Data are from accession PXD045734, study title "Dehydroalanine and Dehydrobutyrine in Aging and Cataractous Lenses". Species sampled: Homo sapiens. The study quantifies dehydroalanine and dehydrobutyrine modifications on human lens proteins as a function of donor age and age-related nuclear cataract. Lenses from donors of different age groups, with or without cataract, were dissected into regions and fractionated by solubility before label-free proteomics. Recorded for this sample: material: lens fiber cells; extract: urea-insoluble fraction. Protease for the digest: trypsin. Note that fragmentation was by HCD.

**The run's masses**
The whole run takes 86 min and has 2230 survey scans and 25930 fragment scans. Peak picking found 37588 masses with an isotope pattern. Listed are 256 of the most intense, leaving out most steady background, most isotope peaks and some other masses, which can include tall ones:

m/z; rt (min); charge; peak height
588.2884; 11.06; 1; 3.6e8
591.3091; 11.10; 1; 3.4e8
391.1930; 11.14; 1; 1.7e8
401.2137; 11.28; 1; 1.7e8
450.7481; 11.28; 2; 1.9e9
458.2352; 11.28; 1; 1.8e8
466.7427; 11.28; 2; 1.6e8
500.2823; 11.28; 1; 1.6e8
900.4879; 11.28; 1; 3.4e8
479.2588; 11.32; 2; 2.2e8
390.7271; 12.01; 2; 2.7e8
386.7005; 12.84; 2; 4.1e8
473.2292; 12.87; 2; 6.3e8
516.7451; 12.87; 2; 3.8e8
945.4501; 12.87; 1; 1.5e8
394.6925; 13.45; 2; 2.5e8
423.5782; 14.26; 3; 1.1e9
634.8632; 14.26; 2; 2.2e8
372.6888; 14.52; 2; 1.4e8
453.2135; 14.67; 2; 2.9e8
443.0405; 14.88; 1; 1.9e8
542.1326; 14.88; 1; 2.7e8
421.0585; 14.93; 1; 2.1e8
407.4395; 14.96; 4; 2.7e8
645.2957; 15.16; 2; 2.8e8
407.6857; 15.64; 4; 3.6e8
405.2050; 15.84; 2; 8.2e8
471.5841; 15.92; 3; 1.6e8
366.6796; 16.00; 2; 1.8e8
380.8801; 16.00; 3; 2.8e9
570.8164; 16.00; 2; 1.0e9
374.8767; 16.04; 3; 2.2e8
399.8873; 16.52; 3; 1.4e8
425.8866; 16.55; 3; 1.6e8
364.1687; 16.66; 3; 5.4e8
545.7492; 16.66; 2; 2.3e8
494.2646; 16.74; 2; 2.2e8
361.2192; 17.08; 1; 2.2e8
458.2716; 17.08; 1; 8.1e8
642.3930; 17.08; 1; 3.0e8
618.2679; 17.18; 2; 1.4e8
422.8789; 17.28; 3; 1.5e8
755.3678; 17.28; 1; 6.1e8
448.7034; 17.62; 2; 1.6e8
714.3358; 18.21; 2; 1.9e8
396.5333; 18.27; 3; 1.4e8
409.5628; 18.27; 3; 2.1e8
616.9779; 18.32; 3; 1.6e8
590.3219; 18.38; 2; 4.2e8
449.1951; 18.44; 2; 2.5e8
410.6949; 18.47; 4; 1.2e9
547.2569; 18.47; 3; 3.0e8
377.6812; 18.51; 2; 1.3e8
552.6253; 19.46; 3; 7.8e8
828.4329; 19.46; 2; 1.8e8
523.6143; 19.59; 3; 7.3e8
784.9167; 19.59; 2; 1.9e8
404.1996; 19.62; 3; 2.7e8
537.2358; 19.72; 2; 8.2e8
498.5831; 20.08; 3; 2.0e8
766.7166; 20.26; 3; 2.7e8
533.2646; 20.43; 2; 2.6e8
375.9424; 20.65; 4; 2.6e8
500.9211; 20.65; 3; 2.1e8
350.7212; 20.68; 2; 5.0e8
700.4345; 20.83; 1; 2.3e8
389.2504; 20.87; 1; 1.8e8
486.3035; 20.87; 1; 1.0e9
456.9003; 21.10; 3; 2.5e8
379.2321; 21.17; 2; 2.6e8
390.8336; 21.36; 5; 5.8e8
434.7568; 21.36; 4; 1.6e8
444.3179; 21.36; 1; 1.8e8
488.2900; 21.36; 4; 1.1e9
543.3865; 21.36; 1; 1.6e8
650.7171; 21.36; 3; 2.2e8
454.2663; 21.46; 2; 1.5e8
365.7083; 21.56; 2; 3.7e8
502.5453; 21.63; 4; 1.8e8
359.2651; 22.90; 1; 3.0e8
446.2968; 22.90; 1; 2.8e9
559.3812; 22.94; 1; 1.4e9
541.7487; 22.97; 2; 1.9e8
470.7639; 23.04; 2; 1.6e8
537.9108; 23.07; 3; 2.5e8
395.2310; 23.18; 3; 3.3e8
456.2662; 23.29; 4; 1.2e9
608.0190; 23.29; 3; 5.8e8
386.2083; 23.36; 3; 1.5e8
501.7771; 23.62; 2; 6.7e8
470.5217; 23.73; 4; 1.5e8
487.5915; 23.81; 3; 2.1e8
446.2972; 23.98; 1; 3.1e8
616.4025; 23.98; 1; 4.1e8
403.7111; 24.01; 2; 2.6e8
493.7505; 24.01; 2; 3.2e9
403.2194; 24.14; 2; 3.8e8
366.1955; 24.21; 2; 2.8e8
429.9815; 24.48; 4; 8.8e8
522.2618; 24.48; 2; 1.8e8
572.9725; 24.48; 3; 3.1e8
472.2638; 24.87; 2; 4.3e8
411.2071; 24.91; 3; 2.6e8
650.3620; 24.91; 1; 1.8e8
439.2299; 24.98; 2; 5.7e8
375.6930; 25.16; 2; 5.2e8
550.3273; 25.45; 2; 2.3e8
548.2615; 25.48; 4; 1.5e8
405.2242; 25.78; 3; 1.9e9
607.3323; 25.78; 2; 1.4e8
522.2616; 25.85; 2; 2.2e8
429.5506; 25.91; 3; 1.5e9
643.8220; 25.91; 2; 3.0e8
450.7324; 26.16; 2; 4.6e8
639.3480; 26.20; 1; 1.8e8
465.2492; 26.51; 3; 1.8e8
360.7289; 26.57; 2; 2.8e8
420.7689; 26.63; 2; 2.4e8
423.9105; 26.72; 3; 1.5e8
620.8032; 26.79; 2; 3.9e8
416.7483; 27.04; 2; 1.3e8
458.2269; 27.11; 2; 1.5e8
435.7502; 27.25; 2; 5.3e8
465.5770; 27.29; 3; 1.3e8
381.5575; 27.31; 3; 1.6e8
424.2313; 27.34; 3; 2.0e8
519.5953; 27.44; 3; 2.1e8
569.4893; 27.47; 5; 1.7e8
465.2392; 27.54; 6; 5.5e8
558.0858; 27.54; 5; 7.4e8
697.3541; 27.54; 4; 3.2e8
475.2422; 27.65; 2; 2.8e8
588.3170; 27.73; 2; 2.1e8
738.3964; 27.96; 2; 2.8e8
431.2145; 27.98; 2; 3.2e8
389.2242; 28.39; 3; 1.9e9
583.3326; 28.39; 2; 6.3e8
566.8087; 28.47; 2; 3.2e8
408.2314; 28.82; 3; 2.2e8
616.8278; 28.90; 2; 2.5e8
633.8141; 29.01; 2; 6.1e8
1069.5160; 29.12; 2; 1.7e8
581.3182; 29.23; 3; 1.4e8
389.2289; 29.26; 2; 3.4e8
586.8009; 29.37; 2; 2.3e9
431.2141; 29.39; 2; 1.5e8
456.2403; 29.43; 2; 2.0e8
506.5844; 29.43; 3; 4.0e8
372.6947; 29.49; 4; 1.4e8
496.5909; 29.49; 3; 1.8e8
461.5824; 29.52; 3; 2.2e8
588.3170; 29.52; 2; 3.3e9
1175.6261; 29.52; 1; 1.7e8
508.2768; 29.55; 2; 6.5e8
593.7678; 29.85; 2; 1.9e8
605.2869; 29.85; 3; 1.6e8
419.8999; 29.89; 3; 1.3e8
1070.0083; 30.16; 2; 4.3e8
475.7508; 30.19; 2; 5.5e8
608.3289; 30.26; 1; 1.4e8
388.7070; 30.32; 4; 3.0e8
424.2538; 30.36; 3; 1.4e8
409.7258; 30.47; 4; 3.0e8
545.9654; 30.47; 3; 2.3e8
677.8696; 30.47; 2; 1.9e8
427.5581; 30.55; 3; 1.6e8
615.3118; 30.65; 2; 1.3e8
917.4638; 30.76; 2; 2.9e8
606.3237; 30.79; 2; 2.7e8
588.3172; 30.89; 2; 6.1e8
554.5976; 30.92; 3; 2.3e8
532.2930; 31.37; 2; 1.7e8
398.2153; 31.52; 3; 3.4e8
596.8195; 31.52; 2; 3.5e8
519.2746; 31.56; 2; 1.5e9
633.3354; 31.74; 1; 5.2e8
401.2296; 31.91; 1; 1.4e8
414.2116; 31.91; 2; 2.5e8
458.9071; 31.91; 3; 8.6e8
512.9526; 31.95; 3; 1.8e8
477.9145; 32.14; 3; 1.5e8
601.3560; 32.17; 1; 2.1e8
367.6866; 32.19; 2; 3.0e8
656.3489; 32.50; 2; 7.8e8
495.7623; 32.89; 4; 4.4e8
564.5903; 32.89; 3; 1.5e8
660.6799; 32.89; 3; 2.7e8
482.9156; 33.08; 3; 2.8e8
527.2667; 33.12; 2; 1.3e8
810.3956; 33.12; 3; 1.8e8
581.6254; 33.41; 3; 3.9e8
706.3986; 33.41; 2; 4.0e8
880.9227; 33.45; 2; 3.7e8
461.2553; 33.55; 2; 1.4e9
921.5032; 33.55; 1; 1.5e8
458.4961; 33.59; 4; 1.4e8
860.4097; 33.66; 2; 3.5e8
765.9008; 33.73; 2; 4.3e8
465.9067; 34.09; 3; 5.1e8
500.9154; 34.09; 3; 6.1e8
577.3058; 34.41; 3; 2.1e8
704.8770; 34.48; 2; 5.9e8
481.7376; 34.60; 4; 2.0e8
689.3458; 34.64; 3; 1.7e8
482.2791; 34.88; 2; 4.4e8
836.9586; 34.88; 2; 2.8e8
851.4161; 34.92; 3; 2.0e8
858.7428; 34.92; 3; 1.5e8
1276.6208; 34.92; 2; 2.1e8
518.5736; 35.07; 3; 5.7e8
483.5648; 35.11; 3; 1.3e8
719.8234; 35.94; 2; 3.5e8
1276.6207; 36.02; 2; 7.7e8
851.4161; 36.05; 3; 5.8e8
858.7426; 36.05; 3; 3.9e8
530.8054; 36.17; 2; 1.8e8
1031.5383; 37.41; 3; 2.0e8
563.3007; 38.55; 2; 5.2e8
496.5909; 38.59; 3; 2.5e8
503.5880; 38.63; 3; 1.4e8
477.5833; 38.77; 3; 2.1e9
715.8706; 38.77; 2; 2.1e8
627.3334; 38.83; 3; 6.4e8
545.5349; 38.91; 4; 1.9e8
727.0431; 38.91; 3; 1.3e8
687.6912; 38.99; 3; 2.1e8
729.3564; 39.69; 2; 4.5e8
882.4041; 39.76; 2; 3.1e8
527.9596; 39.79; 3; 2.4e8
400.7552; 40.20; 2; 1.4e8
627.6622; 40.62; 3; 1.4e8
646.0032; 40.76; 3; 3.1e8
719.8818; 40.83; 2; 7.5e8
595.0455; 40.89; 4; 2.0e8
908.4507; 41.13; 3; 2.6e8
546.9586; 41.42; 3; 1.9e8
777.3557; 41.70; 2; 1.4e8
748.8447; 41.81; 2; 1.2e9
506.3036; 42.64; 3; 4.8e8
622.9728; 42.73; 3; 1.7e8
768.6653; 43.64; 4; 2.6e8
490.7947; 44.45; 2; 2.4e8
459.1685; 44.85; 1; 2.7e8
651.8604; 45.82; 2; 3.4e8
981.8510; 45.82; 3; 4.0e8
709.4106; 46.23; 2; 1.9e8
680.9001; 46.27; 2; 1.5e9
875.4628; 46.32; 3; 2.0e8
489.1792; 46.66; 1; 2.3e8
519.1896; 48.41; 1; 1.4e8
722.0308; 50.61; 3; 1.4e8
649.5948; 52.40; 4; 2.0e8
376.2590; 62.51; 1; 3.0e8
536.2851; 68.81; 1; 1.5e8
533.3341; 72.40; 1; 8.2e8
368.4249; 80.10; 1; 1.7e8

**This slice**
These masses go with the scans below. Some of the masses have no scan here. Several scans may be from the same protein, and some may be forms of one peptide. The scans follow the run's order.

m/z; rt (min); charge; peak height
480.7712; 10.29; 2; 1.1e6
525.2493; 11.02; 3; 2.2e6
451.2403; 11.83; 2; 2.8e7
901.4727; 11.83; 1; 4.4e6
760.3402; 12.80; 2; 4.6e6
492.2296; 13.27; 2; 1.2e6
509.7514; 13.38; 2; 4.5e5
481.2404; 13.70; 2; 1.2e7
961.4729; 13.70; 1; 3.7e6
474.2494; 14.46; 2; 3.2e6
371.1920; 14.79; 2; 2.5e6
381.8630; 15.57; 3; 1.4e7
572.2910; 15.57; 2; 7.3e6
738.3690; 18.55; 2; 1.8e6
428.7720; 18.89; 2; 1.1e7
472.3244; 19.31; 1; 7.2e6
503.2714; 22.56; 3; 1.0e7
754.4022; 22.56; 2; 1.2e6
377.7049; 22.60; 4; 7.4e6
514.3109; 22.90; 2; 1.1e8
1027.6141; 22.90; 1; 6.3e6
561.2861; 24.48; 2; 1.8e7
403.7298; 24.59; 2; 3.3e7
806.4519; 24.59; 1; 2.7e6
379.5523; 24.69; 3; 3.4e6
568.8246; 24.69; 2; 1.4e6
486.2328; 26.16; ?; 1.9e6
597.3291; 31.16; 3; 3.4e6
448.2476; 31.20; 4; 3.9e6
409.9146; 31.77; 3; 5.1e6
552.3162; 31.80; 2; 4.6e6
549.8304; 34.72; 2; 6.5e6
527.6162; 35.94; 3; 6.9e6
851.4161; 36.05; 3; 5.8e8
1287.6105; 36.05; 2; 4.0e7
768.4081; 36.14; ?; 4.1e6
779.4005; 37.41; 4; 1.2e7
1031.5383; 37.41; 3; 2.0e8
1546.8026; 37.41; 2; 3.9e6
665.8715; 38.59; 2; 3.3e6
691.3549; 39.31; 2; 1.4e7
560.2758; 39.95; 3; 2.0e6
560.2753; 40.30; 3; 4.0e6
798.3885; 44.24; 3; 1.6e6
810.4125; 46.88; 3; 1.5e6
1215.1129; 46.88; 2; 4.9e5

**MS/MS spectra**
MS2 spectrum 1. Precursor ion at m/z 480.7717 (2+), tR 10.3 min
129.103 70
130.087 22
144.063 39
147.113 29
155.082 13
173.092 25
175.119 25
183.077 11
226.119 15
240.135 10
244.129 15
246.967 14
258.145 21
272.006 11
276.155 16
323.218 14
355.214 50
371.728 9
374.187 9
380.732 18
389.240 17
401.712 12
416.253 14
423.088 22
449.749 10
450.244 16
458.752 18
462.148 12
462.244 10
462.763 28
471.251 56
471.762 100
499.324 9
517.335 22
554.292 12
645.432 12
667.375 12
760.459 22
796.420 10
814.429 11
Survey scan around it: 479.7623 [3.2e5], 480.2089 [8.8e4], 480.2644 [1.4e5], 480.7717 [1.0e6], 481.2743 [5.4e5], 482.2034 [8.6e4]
Peak assignments:
147.113 y1 +K
276.155 y2 +E
389.240 y3 +I
517.335 y4 +K
645.432 y5 +K
323.218 y5^2
760.459 y6 +N[+0.9840]
380.732 y6^2
416.253 y7^2 +A
814.429 b7
129.103 y1-18
130.087 y1-17
258.145 y2-18
499.324 y4-18
371.728 y6-18^2
183.077 b2-18
554.292 b5-18
667.375 b6-18
796.420 b7-18
173.092 a2
471.762 precursor-18^2
244.129 internal N[+0.9840]K
Assignment: EAN[+0.9840]KKIEK (prob. 0.99)

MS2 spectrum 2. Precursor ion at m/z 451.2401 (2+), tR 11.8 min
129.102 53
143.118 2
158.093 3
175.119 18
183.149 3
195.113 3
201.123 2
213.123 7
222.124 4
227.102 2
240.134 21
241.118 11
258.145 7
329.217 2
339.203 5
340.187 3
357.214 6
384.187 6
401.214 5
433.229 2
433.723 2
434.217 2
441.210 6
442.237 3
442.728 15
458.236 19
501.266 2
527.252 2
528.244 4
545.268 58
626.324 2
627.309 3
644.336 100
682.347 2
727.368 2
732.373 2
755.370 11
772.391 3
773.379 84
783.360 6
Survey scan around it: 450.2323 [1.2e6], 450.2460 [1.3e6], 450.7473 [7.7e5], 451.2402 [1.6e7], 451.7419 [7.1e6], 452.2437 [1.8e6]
Peak assignments:
175.119 y1 +R
644.336 y6
773.379 y7 +E
258.145 b2 +KE
527.252 b5 +DPG
727.368 b7 +SL
158.093 y1-17
626.324 y6-18
627.309 y6-17
755.370 y7-18
240.134 b2-18
241.118 b2-17
227.102 b4-17^2
442.237 precursor-18^2
442.728 precursor-17^2
201.123 internal SL
Assignment: KEDPGSLR (prob. 0.99)
Likely co-fragmented peptide: KQVSGPER (2+, m/z 450.75): y3 401.214, y4 458.236, y5 545.268, y7 772.391

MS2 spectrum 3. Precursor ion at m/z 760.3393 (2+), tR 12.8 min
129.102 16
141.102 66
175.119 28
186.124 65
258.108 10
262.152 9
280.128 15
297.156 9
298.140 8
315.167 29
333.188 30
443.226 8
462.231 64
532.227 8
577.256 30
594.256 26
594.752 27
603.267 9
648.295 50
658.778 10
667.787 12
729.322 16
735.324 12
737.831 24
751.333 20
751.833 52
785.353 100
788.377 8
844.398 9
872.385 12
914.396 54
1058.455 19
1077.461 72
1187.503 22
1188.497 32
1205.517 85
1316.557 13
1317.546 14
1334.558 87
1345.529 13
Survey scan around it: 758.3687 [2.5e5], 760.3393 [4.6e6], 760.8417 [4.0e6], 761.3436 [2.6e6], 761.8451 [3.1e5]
Peak assignments: nothing assigned
Assignment: not identified

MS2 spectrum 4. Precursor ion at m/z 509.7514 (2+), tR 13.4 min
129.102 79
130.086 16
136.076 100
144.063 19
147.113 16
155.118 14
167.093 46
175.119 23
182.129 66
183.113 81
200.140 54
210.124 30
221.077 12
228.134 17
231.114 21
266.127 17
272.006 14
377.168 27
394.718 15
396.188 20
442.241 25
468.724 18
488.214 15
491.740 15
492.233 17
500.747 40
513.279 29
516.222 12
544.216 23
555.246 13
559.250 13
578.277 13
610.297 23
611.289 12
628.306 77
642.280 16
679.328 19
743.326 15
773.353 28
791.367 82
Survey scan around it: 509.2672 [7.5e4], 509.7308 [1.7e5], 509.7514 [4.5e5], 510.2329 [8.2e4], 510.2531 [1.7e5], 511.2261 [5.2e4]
Peak assignments:
147.113 y1 +K
442.241 y3 +H[+57.0215]T
513.279 y4 +A
628.306 y5 +D
791.367 y6 +Y
396.188 y6^2
228.134 b2 +QV
129.102 y1-18
130.086 y1-17
610.297 y5-18
773.353 y6-18
210.124 b2-18
488.214 b4-18
559.250 b5-18
377.168 b6-18^2
200.140 a2
500.747 precursor-18^2
266.127 internal AH[+57.0215]
544.216 internal YDAH[+57.0215]
136.076 imm. Y
Assignment: QVYDAH[+57.0215]TK (prob. 0.75)

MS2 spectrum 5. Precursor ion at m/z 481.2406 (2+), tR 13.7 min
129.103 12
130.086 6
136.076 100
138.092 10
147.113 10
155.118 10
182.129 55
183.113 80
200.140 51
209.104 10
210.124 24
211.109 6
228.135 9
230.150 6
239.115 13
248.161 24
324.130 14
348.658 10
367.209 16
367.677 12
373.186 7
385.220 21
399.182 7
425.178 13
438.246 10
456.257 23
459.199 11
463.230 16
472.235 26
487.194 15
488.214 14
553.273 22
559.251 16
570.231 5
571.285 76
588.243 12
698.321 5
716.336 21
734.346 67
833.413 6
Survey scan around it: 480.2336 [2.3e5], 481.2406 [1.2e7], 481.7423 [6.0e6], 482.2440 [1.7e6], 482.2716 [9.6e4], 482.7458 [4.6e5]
Peak assignments:
147.113 y1 +K
248.161 y2 +T
385.220 y3 +H
456.257 y4 +A
571.285 y5 +D
734.346 y6 +Y
367.677 y6^2
833.413 y7 +V
228.135 b2 +QV
129.103 y1-18
130.086 y1-17
230.150 y2-18
367.209 y3-18
438.246 y4-18
553.273 y5-18
716.336 y6-18
210.124 b2-18
211.109 b2-17
373.186 b3-18
488.214 b4-18
559.251 b5-18
348.658 b6-18^2
399.182 b7-18^2
200.140 a2
472.235 precursor-18^2
209.104 internal AH
239.115 internal HT
324.130 internal DAH
425.178 internal DAHT
487.194 internal YDAH
136.076 imm. Y
Assignment: QVYDAHTK (prob. 0.99)

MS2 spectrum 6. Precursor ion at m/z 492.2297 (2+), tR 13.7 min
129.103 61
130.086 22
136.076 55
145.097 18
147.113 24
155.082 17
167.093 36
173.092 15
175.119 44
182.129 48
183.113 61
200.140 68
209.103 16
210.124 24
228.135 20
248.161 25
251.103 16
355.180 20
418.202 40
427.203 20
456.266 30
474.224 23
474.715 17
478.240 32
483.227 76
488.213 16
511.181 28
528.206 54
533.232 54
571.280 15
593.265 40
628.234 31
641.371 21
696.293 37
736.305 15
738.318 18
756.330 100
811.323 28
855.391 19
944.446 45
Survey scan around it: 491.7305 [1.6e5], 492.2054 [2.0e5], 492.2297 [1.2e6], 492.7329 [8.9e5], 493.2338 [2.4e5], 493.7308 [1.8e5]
Compared with scan 5, the neutral mass is about 21.98 Da heavier. Recurring here: scan 5's b2, y1 and y2. Moved by the same mass: scan 5's y5 to 593.265, y6 to 756.330, y7 to 855.391.
Peak assignments:
147.113 y1 +K
248.161 y2 +T
593.265 y5 +D[+21.9819]AH
756.330 y6 +Y
855.391 y7 +V
228.135 b2 +QV
528.206 b4 +YD[+21.9819]
736.305 b6 +AH
129.103 y1-18
130.086 y1-17
738.318 y6-18
210.124 b2-18
511.181 b4-17
200.140 a2
483.227 precursor-18^2
209.103 internal AH
136.076 imm. Y
Assignment: QVYDAHTK with a sodium ion in place of a proton (+21.982 Da); the site is not settled (prob. 0.90)

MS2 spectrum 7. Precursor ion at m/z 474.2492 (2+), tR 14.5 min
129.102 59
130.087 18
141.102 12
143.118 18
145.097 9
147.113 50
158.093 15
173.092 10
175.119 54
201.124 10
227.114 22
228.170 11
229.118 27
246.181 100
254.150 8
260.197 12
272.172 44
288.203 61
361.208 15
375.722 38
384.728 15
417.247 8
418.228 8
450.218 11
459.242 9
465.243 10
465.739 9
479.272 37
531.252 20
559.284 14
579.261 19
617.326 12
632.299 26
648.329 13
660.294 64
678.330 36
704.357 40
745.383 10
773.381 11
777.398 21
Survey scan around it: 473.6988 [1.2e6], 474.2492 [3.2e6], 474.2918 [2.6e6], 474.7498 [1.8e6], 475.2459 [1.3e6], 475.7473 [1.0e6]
Peak assignments:
175.119 y1 +R
288.203 y2 +L
417.247 y3 +E
617.326 y5 +AE
704.357 y6 +S
531.252 b5
660.294 b6 +E
773.381 b7 +L
158.093 y1-17
227.114 b2-17
632.299 a6
745.383 a7
465.243 precursor-18^2
465.739 precursor-17^2
Assignment: SRSAEELR (prob. 0.99)

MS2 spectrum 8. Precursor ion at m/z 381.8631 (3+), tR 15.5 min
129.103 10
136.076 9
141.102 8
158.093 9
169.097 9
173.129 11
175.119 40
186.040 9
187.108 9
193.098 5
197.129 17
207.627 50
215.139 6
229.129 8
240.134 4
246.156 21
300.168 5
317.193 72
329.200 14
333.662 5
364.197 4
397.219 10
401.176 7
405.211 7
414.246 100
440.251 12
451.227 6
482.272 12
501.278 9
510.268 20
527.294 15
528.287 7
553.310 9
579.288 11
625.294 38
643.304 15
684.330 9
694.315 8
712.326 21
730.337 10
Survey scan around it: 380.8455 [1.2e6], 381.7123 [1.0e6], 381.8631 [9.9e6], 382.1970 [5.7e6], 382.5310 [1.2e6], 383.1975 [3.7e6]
Peak assignments:
175.119 y1 +R
246.156 y2 +A
317.193 y3 +A
414.246 y4 +P
207.627 y4^2
501.278 y5 +S
451.227 y8^2 +RED
643.304 b5
730.337 b6 +S
158.093 y1-17
229.129 y2-17
300.168 y3-17
397.219 y4-17
510.268 b4-18
625.294 b5-18
712.326 b6-18
215.139 a2
141.102 internal PA-28
169.097 internal PA
240.134 internal PAA
401.176 internal RED
Assignment: ELREDSPAAR (prob. 0.99)

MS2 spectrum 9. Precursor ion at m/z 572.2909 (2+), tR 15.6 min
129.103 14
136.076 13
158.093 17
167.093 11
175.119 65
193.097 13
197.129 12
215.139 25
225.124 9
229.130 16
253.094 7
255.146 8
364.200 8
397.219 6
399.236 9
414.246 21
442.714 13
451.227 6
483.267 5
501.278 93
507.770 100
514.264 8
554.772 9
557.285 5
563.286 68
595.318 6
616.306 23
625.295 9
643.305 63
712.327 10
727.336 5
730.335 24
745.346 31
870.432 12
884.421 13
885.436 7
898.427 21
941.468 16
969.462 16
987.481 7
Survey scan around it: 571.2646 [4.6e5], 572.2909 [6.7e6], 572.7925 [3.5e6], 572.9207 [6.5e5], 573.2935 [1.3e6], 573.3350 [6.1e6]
Same neutral mass as scan 8, in a different charge state and at about the same time. Recurring here: that scan's b5, b6, y1, y4, y5 and y8^2.
Peak assignments:
175.119 y1 +R
414.246 y4 +PAA
501.278 y5 +S
616.306 y6 +D
745.346 y7 +E
451.227 y8^2 +R
507.770 y9^2 +L
399.236 b3 +ELR
643.305 b5 +ED
730.335 b6 +S
898.427 b8 +PA
969.462 b9 +A
158.093 y1-17
229.130 y2-17
397.219 y4-17
483.267 y5-18
727.336 y7-18
884.421 y8-17
442.714 y8-17^2
225.124 b2-18
625.295 b5-18
712.327 b6-18
215.139 a2
870.432 a8
941.468 a9
563.286 precursor-18^2
514.264 internal LRED
Assignment: ELREDSPAAR (prob. 0.99)

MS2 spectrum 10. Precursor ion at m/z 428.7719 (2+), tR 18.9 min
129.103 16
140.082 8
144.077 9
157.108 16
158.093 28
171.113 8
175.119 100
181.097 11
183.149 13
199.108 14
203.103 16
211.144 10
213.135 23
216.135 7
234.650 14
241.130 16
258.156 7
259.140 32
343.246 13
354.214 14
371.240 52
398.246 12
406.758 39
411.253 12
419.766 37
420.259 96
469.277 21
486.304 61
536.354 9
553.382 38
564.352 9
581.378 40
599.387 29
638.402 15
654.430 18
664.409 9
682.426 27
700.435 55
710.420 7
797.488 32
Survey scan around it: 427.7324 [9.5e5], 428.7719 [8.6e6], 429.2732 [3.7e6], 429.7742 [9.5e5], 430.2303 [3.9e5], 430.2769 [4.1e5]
Peak assignments:
175.119 y1 +R
486.304 y4 +PLT
599.387 y5 +L
700.435 y6 +T
258.156 b2 +RT
371.240 b3 +L
234.650 b4^2 +P
581.378 b5 +L
682.426 b6 +T
157.108 y1-18
158.093 y1-17
259.140 y2-17
469.277 y4-17
241.130 b2-17
354.214 b3-17
564.352 b5-17
664.409 b6-18
343.246 a3
553.382 a5
654.430 a6
419.766 precursor-18^2
420.259 precursor-17^2
183.149 internal LP-28
211.144 internal LP
Assignment: RTLPLTR (prob. 0.50); else RTPLLTR (prob. 0.25)
The peaks leave doubt about the order of one residue pair.

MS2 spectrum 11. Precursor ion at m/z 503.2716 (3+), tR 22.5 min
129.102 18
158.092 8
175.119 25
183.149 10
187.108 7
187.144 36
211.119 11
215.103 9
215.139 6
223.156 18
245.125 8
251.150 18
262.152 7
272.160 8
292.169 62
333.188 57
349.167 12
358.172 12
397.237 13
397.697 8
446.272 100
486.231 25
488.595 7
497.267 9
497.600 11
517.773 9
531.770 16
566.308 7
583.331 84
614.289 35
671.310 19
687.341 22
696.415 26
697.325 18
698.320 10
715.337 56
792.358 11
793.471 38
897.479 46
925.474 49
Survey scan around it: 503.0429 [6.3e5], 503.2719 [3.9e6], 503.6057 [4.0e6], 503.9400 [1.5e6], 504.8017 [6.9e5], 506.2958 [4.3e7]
Peak assignments:
175.119 y1 +R
262.152 y2 +S
333.188 y3 +A
446.272 y4 +I
583.331 y5 +H
292.169 y5^2
696.415 y6 +L
793.471 y7 +P
397.237 y7^2
486.231 b4
614.289 b5 +Q
715.337 b6 +T
358.172 b6^2
925.474 b8 +PL
531.770 b9^2 +H
158.092 y1-17
245.125 y2-17
566.308 y5-17
211.119 b2-17
697.325 b6-18
349.167 b6-18^2
397.697 b7-18^2
687.341 a6
897.479 a8
497.267 precursor-18^3
497.600 precursor-17^3
223.156 internal LH-28
251.150 internal LH
272.160 internal IAS
Assignment: AREEQTPLHIASR (prob. 0.99)

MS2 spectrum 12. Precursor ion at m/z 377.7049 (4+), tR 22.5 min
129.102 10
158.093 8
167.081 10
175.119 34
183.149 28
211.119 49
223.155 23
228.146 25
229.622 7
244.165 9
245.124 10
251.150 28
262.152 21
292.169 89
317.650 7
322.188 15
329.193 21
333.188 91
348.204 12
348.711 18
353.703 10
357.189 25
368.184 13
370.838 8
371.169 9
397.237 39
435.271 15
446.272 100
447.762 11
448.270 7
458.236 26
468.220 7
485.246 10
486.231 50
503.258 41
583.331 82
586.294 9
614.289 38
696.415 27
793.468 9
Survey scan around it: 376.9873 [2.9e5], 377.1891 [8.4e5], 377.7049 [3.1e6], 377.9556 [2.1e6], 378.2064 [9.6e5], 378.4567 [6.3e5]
Same neutral mass as scan 11, in a different charge state and at about the same time. Recurring here: that scan's y2, y3, y4, y5, y5^2, y6, y7 and y7^2.
Peak assignments:
175.119 y1 +R
262.152 y2 +S
333.188 y3 +A
446.272 y4 +I
583.331 y5 +H
292.169 y5^2
696.415 y6 +L
348.711 y6^2
793.468 y7 +P
397.237 y7^2
447.762 y8^2 +T
228.146 b2 +AR
357.189 b3 +E
486.231 b4 +E
614.289 b5 +Q
158.093 y1-17
245.124 y2-17
211.119 b2-17
468.220 b4-18
329.193 a3
458.236 a4
586.294 a5
223.155 internal LH-28
251.150 internal LH
322.188 internal HIA
348.204 internal PLH
435.271 internal LHIA
Assignment: AREEQTPLHIASR (prob. 0.99)

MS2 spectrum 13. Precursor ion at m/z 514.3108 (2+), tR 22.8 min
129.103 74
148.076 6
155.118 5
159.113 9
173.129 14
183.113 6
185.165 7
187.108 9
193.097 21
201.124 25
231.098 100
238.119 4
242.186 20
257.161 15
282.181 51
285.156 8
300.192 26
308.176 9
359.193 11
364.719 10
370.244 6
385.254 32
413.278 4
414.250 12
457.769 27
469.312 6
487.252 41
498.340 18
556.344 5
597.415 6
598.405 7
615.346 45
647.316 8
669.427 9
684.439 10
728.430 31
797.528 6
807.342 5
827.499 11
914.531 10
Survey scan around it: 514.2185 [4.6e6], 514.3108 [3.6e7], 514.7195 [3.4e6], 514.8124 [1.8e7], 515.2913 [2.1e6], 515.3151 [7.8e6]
Peak assignments:
231.098 y2 +PD
359.193 y3 +K
487.252 y5 +GA
615.346 y6 +K
308.176 y6^2
728.430 y7 +L
364.719 y7^2
827.499 y8 +V
414.250 y8^2
914.531 y9 +S
457.769 y9^2
201.124 b2 +LS
300.192 b3 +V
413.278 b4 +L
669.427 b7 +KGA
797.528 b8 +K
183.113 b2-18
282.181 b3-18
173.129 a2
159.113 internal SV-28
187.108 internal SV
242.186 internal LK
257.161 internal KGA
370.244 internal LKGA
385.254 internal KGAK
Assignment: LSVLKGAKPD (prob. 0.99)

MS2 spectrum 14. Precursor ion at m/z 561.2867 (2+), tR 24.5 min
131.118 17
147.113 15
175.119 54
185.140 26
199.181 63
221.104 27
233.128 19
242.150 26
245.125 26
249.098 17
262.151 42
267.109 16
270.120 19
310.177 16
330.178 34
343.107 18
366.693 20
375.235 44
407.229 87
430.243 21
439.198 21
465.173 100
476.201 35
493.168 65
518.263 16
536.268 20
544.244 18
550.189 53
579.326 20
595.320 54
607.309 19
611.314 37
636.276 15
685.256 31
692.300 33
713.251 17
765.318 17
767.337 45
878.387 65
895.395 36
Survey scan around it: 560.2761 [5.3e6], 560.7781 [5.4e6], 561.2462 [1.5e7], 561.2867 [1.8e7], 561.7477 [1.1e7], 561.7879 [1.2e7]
Peak assignments:
147.113 y1 +K
310.177 y2 +Y
407.229 y3 +P
536.268 y4 +E
607.309 y5 +A
767.337 y6 +C[+57.0215]
895.395 y7 +Q
518.263 y4-18
439.198 y7-18^2
199.181 a2
Assignment: LLQC[+57.0215]AEPYK (prob. 0.99)

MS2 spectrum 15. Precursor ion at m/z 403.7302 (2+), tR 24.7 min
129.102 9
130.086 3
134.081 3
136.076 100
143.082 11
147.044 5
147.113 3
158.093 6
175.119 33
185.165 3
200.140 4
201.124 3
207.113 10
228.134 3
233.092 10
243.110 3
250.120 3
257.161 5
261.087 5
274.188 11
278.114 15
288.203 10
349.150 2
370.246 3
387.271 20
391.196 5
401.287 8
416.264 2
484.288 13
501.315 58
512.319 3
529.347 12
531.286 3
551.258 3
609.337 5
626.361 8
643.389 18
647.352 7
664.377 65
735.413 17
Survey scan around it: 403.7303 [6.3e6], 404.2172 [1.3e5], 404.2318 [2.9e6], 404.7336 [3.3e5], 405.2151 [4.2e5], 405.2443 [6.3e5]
Peak assignments:
175.119 y1 +R
274.188 y2 +V
387.271 y3 +L
501.315 y4 +N
664.377 y5 +Y
735.413 y6 +A
143.082 b2 +AA
158.093 y1-17
257.161 y2-17
370.246 y3-17
484.288 y4-17
647.352 y5-17
200.140 internal NL-28
228.134 internal NL
250.120 internal YN-28
278.114 internal YN
349.150 internal AYN
391.196 internal YNL
136.076 imm. Y
Assignment: AAYNLVR (prob. 0.99)

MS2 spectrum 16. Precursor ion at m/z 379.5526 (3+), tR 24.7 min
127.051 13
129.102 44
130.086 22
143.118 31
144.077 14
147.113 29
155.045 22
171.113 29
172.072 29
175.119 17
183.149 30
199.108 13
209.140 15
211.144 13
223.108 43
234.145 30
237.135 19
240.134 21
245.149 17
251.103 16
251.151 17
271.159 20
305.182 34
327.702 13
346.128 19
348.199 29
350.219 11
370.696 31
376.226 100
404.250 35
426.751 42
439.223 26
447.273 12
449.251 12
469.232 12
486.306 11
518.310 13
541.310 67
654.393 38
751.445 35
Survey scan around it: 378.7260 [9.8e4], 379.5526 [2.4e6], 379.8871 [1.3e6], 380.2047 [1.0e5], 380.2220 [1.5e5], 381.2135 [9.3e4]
Peak assignments:
147.113 y1 +K
234.145 y2 +S
305.182 y3 +A
404.250 y4 +V
541.310 y5 +H
271.159 y5^2
654.393 y6 +L
327.702 y6^2
751.445 y7 +P
376.226 y7^2
426.751 y8^2 +T
172.072 b2 +NG
129.102 y1-18
130.086 y1-17
155.045 b2-17
144.077 a2
143.118 internal GI-28
171.113 internal GI
183.149 internal PL-28
199.108 internal TP
209.140 internal HV-28
211.144 internal PL
237.135 internal HV
251.151 internal LH
350.219 internal LHV
447.273 internal PLHV
449.251 internal TPLH
518.310 internal PLHVA
Assignment: NGITPLHVASK (prob. 0.99)

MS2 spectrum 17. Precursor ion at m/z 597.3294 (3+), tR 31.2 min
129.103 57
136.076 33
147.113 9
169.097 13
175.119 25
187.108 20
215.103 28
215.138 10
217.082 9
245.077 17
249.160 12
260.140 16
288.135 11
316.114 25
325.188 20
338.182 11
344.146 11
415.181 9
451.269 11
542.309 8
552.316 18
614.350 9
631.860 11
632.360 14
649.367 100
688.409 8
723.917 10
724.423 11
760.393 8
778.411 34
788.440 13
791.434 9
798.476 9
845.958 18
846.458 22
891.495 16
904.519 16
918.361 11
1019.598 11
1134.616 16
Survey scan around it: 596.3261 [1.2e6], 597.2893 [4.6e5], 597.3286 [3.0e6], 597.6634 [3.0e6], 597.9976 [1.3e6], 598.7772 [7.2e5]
Peak assignments:
175.119 y1 +R
338.182 y2 +Y
451.269 y3 +L
552.316 y4 +T
649.367 y5 +P
325.188 y5^2
778.411 y6 +E
891.495 y7 +L
1019.598 y8 +K
1134.616 y9 +D
631.860 y10^2 +K
688.409 y11^2 +L
723.917 y12^2 +A
788.440 y13^2 +E
845.958 y14^2 +D
215.103 b2 +VD
344.146 b3 +E
415.181 b4 +A
760.393 y6-18
187.108 a2
215.138 internal TL
217.082 internal DE-28
245.077 internal DE
316.114 internal DEA
136.076 imm. Y
632.360 y10^2 isotope
724.423 y12^2 isotope
846.458 y14^2 isotope
Assignment: VDEALKDKLEPTLYR (prob. 0.99)

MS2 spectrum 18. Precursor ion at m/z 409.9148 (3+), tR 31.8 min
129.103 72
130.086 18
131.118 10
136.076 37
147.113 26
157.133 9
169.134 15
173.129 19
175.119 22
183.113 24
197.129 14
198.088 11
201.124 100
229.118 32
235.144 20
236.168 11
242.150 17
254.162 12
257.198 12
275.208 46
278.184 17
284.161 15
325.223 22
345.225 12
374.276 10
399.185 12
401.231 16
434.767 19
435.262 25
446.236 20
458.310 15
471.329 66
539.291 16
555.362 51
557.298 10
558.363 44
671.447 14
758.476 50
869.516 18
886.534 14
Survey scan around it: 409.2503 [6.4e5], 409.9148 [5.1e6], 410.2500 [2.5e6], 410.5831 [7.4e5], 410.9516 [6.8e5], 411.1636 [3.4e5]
Peak assignments:
147.113 y1 +K
275.208 y2 +K
374.276 y3 +V
471.329 y4 +P
236.168 y4^2
558.363 y5 +S
671.447 y6 +L
758.476 y7 +S
886.534 y8 +Q
229.118 b2 +LN[+0.9840]
557.298 b5 +IQS
129.103 y1-18
130.086 y1-17
257.198 y2-18
869.516 y8-17
434.767 y8-18^2
435.262 y8-17^2
201.124 a2
169.134 internal PV-28
197.129 internal PV
242.150 internal IQ
284.161 internal SPV
325.223 internal PVK
Assignment: LN[+0.9840]IQSLSPVKK (prob. 0.98)

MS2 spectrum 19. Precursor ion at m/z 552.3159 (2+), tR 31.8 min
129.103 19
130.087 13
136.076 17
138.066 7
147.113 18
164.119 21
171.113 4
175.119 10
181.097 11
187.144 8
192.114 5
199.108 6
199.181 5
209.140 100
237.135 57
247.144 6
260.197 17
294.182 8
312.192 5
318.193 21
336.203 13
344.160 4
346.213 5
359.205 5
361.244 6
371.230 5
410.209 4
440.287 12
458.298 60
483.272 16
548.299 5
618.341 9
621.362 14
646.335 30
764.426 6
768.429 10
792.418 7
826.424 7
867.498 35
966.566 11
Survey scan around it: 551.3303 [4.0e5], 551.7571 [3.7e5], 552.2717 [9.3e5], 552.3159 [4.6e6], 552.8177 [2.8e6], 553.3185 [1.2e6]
Peak assignments:
147.113 y1 +K
260.197 y2 +L
361.244 y3 +T
458.298 y4 +P
621.362 y5 +Y
768.429 y6 +F
867.498 y7 +V
966.566 y8 +V
237.135 b2 +HV
336.203 b3 +V
483.272 b4 +F
646.335 b5 +Y
129.103 y1-18
130.087 y1-17
440.287 y4-18
318.193 b3-18
826.424 b7-18
209.140 a2
618.341 a5
171.113 internal PT-28
181.097 internal PT-18
199.108 internal PT
247.144 internal VF
294.182 internal PTL-18
312.192 internal PTL
346.213 internal VVF
410.209 internal VFY
136.076 imm. Y
Assignment: HVVFYPTLK (prob. 0.99)

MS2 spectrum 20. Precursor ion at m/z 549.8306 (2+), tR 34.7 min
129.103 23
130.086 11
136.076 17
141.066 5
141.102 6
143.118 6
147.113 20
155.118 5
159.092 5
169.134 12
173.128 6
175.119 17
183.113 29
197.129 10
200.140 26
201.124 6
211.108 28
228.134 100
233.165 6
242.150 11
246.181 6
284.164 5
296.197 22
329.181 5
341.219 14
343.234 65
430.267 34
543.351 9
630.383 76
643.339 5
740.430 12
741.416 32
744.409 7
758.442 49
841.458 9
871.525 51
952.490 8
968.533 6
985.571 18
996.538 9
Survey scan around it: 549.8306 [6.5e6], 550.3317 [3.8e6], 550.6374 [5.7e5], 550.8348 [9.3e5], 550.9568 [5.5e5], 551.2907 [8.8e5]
Peak assignments:
147.113 y1 +K
246.181 y2 +V
343.234 y3 +P
430.267 y4 +S
543.351 y5 +L
630.383 y6 +S
758.442 y7 +Q
871.525 y8 +I
985.571 y9 +N
228.134 b2 +LN
341.219 b3 +I
129.103 y1-18
130.086 y1-17
740.430 y7-18
741.416 y7-17
211.108 b2-17
200.140 a2
169.134 internal PV-28
173.128 internal SL-28
183.113 internal SL-18
197.129 internal PV
201.124 internal SL
242.150 internal IQ
329.181 internal IQS
Assignment: LNIQSLSPVK (prob. 0.99)

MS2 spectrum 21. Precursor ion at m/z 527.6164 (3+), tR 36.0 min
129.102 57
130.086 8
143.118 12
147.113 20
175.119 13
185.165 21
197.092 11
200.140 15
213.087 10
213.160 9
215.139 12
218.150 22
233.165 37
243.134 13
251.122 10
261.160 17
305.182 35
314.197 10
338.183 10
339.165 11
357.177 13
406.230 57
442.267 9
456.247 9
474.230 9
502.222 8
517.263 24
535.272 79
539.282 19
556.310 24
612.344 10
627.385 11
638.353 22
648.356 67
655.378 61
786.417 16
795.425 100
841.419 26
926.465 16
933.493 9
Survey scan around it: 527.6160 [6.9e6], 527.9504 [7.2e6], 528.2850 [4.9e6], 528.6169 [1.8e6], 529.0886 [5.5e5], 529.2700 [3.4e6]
Peak assignments:
147.113 y1 +K
218.150 y2 +A
305.182 y3 +S
406.230 y4 +T
535.272 y5 +E
648.356 y6 +I
795.425 y7 +F
926.465 y8 +M
200.140 b2 +AK
442.267 b4 +EL
556.310 b5 +N
655.378 b6 +V
786.417 b7 +M
933.493 b8 +F
129.102 y1-18
130.086 y1-17
517.263 y5-18
539.282 b5-17
638.353 b6-17
627.385 a6
215.139 internal EL-28
233.165 internal FI-28
243.134 internal EL
261.160 internal FI
339.165 internal ELN-18
357.177 internal ELN
456.247 internal ELNV
Assignment: AKELNVMFIETSAK (prob. 0.99)

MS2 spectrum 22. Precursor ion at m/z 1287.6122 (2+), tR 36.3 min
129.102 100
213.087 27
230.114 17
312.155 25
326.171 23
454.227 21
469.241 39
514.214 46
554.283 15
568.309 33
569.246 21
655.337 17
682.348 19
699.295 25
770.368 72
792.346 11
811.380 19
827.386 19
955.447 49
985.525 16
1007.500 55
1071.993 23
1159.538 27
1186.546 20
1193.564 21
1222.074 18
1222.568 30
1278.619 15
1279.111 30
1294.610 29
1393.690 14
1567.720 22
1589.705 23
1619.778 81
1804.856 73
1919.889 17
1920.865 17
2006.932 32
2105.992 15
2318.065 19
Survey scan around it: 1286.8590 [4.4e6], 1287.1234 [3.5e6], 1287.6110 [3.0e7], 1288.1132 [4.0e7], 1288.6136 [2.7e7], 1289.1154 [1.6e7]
Peak assignments:
1919.889 y18
2006.932 y19 +S
2105.992 y20 +V
2318.065 y22 +PD
469.241 b5
568.309 b6 +V
655.337 b7 +S
1071.993 b21^2
1186.546 b23^2 +TQ
1222.074 b24^2 +A
1278.619 precursor-18^2
1279.111 precursor-17^2
312.155 internal PDV
326.171 internal PEV
454.227 internal QPEV
1222.568 b24^2 isotope
Assignment: GAKPDVSNGQPEVTGEPVELNTQAL with an aluminium ion in place of three protons (+23.958 Da); the site is not settled (prob. 0.40)

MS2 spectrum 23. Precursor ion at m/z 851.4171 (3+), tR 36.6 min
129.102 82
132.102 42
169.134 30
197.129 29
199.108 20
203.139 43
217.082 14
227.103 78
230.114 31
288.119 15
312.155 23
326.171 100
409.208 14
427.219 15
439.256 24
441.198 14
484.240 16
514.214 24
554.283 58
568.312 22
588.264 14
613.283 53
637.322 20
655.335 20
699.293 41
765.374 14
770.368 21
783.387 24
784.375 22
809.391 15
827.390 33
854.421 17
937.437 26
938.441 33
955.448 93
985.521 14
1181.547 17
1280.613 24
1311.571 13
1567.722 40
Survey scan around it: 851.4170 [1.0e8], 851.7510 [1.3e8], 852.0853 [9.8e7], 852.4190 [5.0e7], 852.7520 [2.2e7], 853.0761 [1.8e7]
Peak assignments:
132.102 y1 +L
203.139 y2 +A
985.521 y9
568.312 b6
655.335 b7 +S
770.368 b8 +N[+0.9840]
827.390 b9 +G
955.448 b10 +Q
1181.547 b12 +PE
1280.613 b13 +V
1567.722 b16 +TGE
937.437 b10-18
938.441 b19-17^2
288.119 internal TGE
312.155 internal PDV
326.171 internal PEV
427.219 internal PEVT
439.256 internal PVEL
484.240 internal PEVTG
514.214 internal PDVSN[+0.9840]
554.283 internal PVELN[+0.9840]
613.283 internal PEVTGE
Assignment: GAKPDVSN[+0.9840]GQPEVTGEPVELN[+0.9840]TQAL (prob. 0.55); else GAKPDVSN[+0.9840]GQPEVTGEPVELNTQ[+0.9840]AL (prob. 0.35)
Localization is not certain.

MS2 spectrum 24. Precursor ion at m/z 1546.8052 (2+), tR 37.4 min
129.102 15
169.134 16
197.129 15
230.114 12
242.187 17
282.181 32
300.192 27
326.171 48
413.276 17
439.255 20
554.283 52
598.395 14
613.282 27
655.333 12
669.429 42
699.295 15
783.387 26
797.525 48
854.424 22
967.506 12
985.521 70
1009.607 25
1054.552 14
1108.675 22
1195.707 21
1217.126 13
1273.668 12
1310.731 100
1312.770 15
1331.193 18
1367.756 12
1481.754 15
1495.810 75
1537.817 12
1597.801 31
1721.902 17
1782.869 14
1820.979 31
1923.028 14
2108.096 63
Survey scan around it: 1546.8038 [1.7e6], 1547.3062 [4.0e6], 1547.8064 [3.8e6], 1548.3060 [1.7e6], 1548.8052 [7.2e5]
Compared with scan 13, this peptide measures about 2064.99 Da heavier. The peaks in common include scan 13's b3, b4, b7 and b8.
Peak assignments:
985.521 y9
1597.801 y15
1782.869 y17 +GQ
300.192 b3 +LSV
413.276 b4 +L
598.395 b6 +KG
669.429 b7 +A
797.525 b8 +K
1009.607 b10 +PD
1108.675 b11 +V
1195.707 b12 +S
1310.731 b13 +N[+0.9840]
1367.756 b14 +G
1495.810 b15 +Q
1721.902 b17 +PE
1820.979 b18 +V
2108.096 b21 +TGE
1054.552 b21^2
1217.126 b24^2 +PVE
1273.668 b25^2 +L
1331.193 b26^2 +N[+0.9840]
967.506 y9-18
1481.754 y29-17^2
282.181 b3-18
1537.817 precursor-18^2
169.134 internal PV-28
197.129 internal PV
230.114 internal TQ
242.187 internal LK
326.171 internal PEV
439.255 internal PVEL
554.283 internal PVELN[+0.9840]
613.282 internal PEVTGE
655.333 internal PVELN[+0.9840]T
Assignment: LSVLKGAKPDVSN[+0.9840]GQPEVTGEPVELN[+0.9840]TQAL (prob. 0.95)

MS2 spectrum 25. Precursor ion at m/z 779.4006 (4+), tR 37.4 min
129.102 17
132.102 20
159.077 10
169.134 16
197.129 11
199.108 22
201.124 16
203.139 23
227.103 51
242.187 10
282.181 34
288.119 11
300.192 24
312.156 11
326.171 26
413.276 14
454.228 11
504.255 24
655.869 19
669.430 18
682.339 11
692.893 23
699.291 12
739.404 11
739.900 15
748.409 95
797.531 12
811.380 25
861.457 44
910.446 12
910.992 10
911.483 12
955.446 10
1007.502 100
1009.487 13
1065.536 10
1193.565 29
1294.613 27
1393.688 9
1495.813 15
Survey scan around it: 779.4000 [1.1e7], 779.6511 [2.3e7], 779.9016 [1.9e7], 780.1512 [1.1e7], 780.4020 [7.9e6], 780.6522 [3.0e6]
Peak assignments:
132.102 y1 +L
203.139 y2 +A
201.124 b2 +LS
300.192 b3 +V
413.276 b4 +L
669.430 b7 +KGA
797.531 b8 +K
282.181 b3-18
739.404 b15-17^2
739.900 b15-17^2 isotope
Assignment: LSVLKGAKPDVSNGQPEVTGEPVELNTQAL plus an aluminium ion in place of three protons (+23.958 Da), site not determined (prob. 0.40)

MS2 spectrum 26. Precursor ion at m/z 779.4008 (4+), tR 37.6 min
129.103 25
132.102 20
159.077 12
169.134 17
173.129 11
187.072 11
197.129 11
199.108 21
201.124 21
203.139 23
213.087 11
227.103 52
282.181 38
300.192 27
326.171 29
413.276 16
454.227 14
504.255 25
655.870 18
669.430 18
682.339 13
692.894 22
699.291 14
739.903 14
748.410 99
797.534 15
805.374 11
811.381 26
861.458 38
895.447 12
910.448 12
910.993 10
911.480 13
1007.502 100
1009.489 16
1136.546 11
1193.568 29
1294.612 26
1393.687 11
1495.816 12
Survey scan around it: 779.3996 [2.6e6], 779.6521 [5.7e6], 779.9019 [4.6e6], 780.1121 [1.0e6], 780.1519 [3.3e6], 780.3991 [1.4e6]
Peak assignments:
132.102 y1 +L
203.139 y2 +A
201.124 b2 +LS
300.192 b3 +V
413.276 b4 +L
669.430 b7 +KGA
282.181 b3-18
173.129 a2
326.171 internal EPV
Assignment: LSVLKGAKPDVSNGQPEVTGEPVELNTQAL and an aluminium ion in place of three protons (+23.958 Da), position not fixed by the fragments (prob. 0.40)

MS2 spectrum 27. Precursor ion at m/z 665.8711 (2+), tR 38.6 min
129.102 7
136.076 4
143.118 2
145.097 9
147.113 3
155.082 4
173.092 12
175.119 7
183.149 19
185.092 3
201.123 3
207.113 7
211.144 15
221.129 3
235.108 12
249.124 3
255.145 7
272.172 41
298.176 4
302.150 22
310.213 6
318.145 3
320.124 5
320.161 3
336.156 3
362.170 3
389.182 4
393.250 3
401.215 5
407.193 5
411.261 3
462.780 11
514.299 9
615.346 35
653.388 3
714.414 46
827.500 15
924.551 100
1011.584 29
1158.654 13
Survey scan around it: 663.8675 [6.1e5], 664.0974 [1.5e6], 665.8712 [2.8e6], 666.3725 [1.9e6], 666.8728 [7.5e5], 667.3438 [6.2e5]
Peak assignments:
175.119 y1 +R
272.172 y2 +P
401.215 y3 +E
514.299 y4 +L
615.346 y5 +T
714.414 y6 +V
827.500 y7 +I
924.551 y8 +P
462.780 y8^2
1011.584 y9 +S
1158.654 y10 +F
173.092 b2 +AT
320.161 b3 +F
407.193 b4 +S
255.145 y2-17
155.082 b2-18
302.150 b3-18
389.182 b4-18
145.097 a2
183.149 internal PI-28
185.092 internal SP
201.123 internal VT
207.113 internal FS-28
211.144 internal PI
221.129 internal TF-28
235.108 internal FS
249.124 internal TF
298.176 internal SPI
310.213 internal PIV
318.145 internal TFS-18
336.156 internal TFS
411.261 internal PIVT
653.388 internal PIVTLE
Assignment: ATFSPIVTLEPR (prob. 0.99)

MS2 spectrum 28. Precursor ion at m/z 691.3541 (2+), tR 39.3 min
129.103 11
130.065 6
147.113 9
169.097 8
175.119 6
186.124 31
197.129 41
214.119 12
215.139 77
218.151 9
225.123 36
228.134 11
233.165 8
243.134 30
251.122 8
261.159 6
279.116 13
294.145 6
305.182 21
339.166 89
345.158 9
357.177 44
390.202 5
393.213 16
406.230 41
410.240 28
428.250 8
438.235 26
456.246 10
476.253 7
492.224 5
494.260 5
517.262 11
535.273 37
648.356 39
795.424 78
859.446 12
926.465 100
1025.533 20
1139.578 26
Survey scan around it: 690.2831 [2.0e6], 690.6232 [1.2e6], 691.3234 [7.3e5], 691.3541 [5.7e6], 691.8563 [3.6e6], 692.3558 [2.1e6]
Against scan 21, the neutral mass is about 199.13 Da lighter. The peaks in common include that scan's y1, y2, y3, y4, y5, y6, y7 and y8. Moved by the same mass: that scan's b4 to 243.134 (b2 here), b5 to 357.177 (b3 here), b6 to 456.246 (b4 here).
Peak assignments:
147.113 y1 +K
218.151 y2 +A
305.182 y3 +S
406.230 y4 +T
535.273 y5 +E
648.356 y6 +I
795.424 y7 +F
926.465 y8 +M
1025.533 y9 +V
1139.578 y10 +N
243.134 b2 +EL
357.177 b3 +N
456.246 b4 +V
129.103 y1-18
517.262 y5-18
225.123 b2-18
339.166 b3-18
438.235 b4-18
215.139 a2
428.250 a4
186.124 internal NV-28
214.119 internal NV
228.134 internal LN
233.165 internal FI-28
251.122 internal MF-28
261.159 internal FI
279.116 internal MF
345.158 internal NVM
390.202 internal FIE
492.224 internal NVMF
Assignment: ELNVMFIETSAK (prob. 0.99)

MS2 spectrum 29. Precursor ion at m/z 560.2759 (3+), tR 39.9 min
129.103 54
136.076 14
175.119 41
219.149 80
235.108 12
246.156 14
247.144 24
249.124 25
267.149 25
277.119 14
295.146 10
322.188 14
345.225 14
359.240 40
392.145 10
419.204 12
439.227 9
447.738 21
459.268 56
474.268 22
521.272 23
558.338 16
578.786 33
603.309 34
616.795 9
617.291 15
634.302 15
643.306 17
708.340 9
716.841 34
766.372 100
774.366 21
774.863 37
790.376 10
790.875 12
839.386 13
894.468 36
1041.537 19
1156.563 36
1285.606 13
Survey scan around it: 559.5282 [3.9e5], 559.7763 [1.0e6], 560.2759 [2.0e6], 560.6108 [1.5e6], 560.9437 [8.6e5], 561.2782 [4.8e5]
Peak assignments:
175.119 y1 +R
359.240 y3 +AL
474.268 y4 +D
603.309 y5 +E
766.372 y6 +Y
894.468 y7 +K
447.738 y7^2
1041.537 y8 +F
521.272 y8^2
1156.563 y9 +N[+0.9840]
578.786 y9^2
1285.606 y10 +E
643.306 y10^2
716.841 y11^2 +F
790.376 y12^2 +F
247.144 b2 +VF
439.227 y7-17^2
634.302 y10-18^2
219.149 a2
249.124 internal FE-28
267.149 internal FF-28
277.119 internal FE
295.146 internal FF
392.145 internal FEN[+0.9840]
136.076 imm. Y
790.875 y12^2 isotope
Assignment: VFFEN[+0.9840]FKYEDALR (prob. 0.99)

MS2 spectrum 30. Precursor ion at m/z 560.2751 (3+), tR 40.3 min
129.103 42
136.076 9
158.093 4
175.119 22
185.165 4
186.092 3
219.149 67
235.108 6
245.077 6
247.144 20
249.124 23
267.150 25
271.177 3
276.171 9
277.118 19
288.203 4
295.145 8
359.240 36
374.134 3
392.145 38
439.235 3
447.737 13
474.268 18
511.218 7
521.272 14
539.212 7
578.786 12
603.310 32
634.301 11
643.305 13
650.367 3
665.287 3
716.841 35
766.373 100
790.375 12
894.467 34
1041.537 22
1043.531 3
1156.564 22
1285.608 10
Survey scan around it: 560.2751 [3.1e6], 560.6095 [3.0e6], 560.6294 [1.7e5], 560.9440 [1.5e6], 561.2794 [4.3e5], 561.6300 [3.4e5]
Same precursor as scan 29 and at about the same time. Recurring here: scan 29's y8, y8^2, y9, y9^2, y10, y10^2, y11^2 and y12^2.
Peak assignments:
175.119 y1 +R
288.203 y2 +L
359.240 y3 +A
474.268 y4 +D
603.310 y5 +E
766.373 y6 +Y
894.467 y7 +K
447.737 y7^2
1041.537 y8 +F
521.272 y8^2
1156.564 y9 +N[+0.9840]
578.786 y9^2
1285.608 y10 +E
643.305 y10^2
716.841 y11^2 +F
790.375 y12^2 +F
247.144 b2 +VF
158.093 y1-17
271.177 y2-17
634.301 y10-18^2
219.149 a2
245.077 internal EN[+0.9840]
249.124 internal FE-28
267.150 internal FF-28
276.171 internal FK
277.118 internal FE
295.145 internal FF
374.134 internal FEN[+0.9840]-18
392.145 internal FEN[+0.9840]
439.235 internal FKY
539.212 internal FFEN[+0.9840]
136.076 imm. Y
Assignment: VFFEN[+0.9840]FKYEDALR (prob. 0.99)

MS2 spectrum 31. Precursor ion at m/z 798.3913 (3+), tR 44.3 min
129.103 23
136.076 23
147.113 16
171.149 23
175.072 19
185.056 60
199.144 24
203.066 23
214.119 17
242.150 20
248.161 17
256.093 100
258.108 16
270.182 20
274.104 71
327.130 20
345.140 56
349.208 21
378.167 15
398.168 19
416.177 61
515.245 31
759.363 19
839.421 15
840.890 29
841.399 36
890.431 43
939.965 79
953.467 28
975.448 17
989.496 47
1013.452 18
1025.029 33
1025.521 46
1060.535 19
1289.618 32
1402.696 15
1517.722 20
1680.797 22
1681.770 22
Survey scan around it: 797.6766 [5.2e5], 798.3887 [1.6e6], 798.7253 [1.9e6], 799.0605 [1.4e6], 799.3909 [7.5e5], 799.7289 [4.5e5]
Peak assignments:
147.113 y1 +K
248.161 y2 +T
349.208 y3 +T
839.421 y7
953.467 y8 +N
1517.722 y13
759.363 y13^2
1680.797 y14 +Y
840.890 y14^2
890.431 y15^2 +V
939.965 y16^2 +V
989.496 y17^2 +V
1025.029 y18^2 +A
1060.535 y19^2 +A
203.066 b2 +DS
274.104 b3 +A
345.140 b4 +A
416.177 b5 +A
515.245 b6 +V
1013.452 b10
129.103 y1-18
185.056 b2-18
256.093 b3-18
327.130 b4-18
398.168 b5-18
175.072 a2
171.149 internal VV-28
199.144 internal VV
214.119 internal NV
242.150 internal AAV
270.182 internal AVV
136.076 imm. Y
841.399 y14^2 isotope
Assignment: DSAAAVVVYDITNVNSFQQTTK and a sodium ion in place of a proton (+21.982 Da), position not fixed by the fragments (prob. 0.90)

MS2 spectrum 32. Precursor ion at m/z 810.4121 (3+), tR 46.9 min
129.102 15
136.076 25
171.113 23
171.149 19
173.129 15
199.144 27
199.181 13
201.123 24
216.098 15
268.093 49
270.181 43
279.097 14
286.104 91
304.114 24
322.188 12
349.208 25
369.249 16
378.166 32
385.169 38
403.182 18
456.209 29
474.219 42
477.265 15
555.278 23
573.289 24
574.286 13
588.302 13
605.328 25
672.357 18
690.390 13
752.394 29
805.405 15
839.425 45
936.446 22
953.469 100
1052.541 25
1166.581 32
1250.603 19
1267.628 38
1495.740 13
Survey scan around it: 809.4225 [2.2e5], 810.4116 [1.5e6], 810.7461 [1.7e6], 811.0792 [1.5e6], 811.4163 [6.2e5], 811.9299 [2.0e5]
Peak assignments:
349.208 y3 +TTK
477.265 y4 +Q
605.328 y5 +Q
752.394 y6 +F
839.425 y7 +S
953.469 y8 +N
1052.541 y9 +V
1166.581 y10 +N
1267.628 y11 +T
1495.740 y13 +DI
304.114 b3 +DST
403.182 b4 +V
474.219 b5 +A
573.289 b6 +V
672.357 b7 +V
129.102 y1-18
588.302 y5-17
936.446 y8-17
1250.603 y11-17
286.104 b3-18
385.169 b4-18
456.209 b5-18
555.278 b6-18
171.113 internal VA
171.149 internal VV-28
173.129 internal TV-28
199.144 internal VV
201.123 internal TV
216.098 internal TN
270.181 internal VAV
279.097 internal YD
369.249 internal VAVV
378.166 internal VYD
136.076 imm. Y
Assignment: DSTVAVVVYDITNVNSFQQTTK (prob. 0.99)

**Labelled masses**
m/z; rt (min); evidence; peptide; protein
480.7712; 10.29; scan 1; EAN[+0.9840]KKIEK; GNAS (or a close relative)
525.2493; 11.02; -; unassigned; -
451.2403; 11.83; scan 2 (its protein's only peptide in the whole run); KEDPGSLR; GPRIN1 (rests on one peptide)
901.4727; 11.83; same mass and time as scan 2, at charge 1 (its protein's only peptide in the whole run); KEDPGSLR; GPRIN1 (rests on one peptide)
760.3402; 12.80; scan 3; unassigned; -
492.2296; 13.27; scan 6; QVYDAHTK with a sodium ion in place of a proton (+21.982 Da) (unlocalised); CAV1
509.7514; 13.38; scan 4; QVYDAH[+57.0215]TK (uncertain); CAV1, if the peptide is right
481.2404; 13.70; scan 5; QVYDAHTK; CAV1
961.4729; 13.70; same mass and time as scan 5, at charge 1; QVYDAHTK; CAV1
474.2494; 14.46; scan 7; SRSAEELR; PRX (or a close relative)
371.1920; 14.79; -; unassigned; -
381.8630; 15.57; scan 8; ELREDSPAAR; PRX
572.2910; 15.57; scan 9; ELREDSPAAR; PRX
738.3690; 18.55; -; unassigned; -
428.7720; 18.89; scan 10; RTLPLTR (uncertain); -
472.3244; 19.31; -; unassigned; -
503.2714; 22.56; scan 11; AREEQTPLHIASR; ANK2
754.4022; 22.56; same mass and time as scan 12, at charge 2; AREEQTPLHIASR; ANK2
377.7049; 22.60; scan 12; AREEQTPLHIASR; ANK2
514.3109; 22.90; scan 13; LSVLKGAKPD; MIP
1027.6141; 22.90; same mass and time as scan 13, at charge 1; LSVLKGAKPD; MIP
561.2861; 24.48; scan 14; LLQC[+57.0215]AEPYK; PRX
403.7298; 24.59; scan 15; AAYNLVR; COTL1
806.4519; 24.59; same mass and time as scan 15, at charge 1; AAYNLVR; COTL1
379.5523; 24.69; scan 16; NGITPLHVASK; ANK2
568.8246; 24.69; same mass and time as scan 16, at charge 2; NGITPLHVASK; ANK2
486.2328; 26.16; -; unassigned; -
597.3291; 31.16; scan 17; VDEALKDKLEPTLYR; SMCO3
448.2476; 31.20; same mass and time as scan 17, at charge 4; VDEALKDKLEPTLYR; SMCO3
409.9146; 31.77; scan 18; LN[+0.9840]IQSLSPVKK; PRX
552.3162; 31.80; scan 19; HVVFYPTLK; CHID1
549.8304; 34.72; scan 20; LNIQSLSPVK; PRX
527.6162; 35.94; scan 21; AKELNVMFIETSAK; RAB6A
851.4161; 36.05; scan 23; GAKPDVSN[+0.9840]GQPEVTGEPVELN[+0.9840]TQAL (site uncertain); MIP
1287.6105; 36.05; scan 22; GAKPDVSNGQPEVTGEPVELNTQAL, carrying an aluminium ion in place of three protons (+23.958 Da) at an undetermined site (only a guess); MIP, if the peptide is right
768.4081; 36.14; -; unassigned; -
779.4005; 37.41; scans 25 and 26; LSVLKGAKPDVSNGQPEVTGEPVELNTQAL with an aluminium ion in place of three protons (+23.958 Da) (unlocalised) (only a guess); MIP, if the peptide is right
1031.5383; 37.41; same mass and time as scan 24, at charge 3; LSVLKGAKPDVSN[+0.9840]GQPEVTGEPVELN[+0.9840]TQAL; MIP
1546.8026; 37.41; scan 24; LSVLKGAKPDVSN[+0.9840]GQPEVTGEPVELN[+0.9840]TQAL; MIP
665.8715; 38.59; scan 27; ATFSPIVTLEPR; ANK2
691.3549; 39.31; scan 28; ELNVMFIETSAK; RAB6A
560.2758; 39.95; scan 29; VFFEN[+0.9840]FKYEDALR; PRX
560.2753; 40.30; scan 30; VFFEN[+0.9840]FKYEDALR; PRX
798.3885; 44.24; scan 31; DSAAAVVVYDITNVNSFQQTTK with a sodium ion in place of a proton (+21.982 Da) (unlocalised); a variant or close relative of RAB6A
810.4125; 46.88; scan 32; DSTVAVVVYDITNVNSFQQTTK; RAB6A
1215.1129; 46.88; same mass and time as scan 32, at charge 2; DSTVAVVVYDITNVNSFQQTTK; RAB6A

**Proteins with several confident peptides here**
- Scans 7, 8, 9, 14, 18, 20, 29 and 30: 6 peptides of Periaxin (PRX, Q9BXM0). These scans cover residues 5-12, 46-55, 70-91 and 127-137 of its 1461 residues. 1 of the peptides could also come from a close relative.
- Scans 11, 12, 16 and 27: 3 peptides of Ankyrin-2 (ANK2, Q01484). These scans cover residues 265-275, 494-506 and 1214-1225 of its 3957 residues.
- Scans 13, 23 and 24: 3 peptides of Lens fiber major intrinsic protein (MIP, P30301). These scans cover residues 234-263 of its 263 residues. Scans 22, 25 and 26 may belong here too.
- Scans 21, 28, 31 and 32: 4 peptides of Ras-related protein Rab-6A (RAB6A, P20340) or of its close relatives.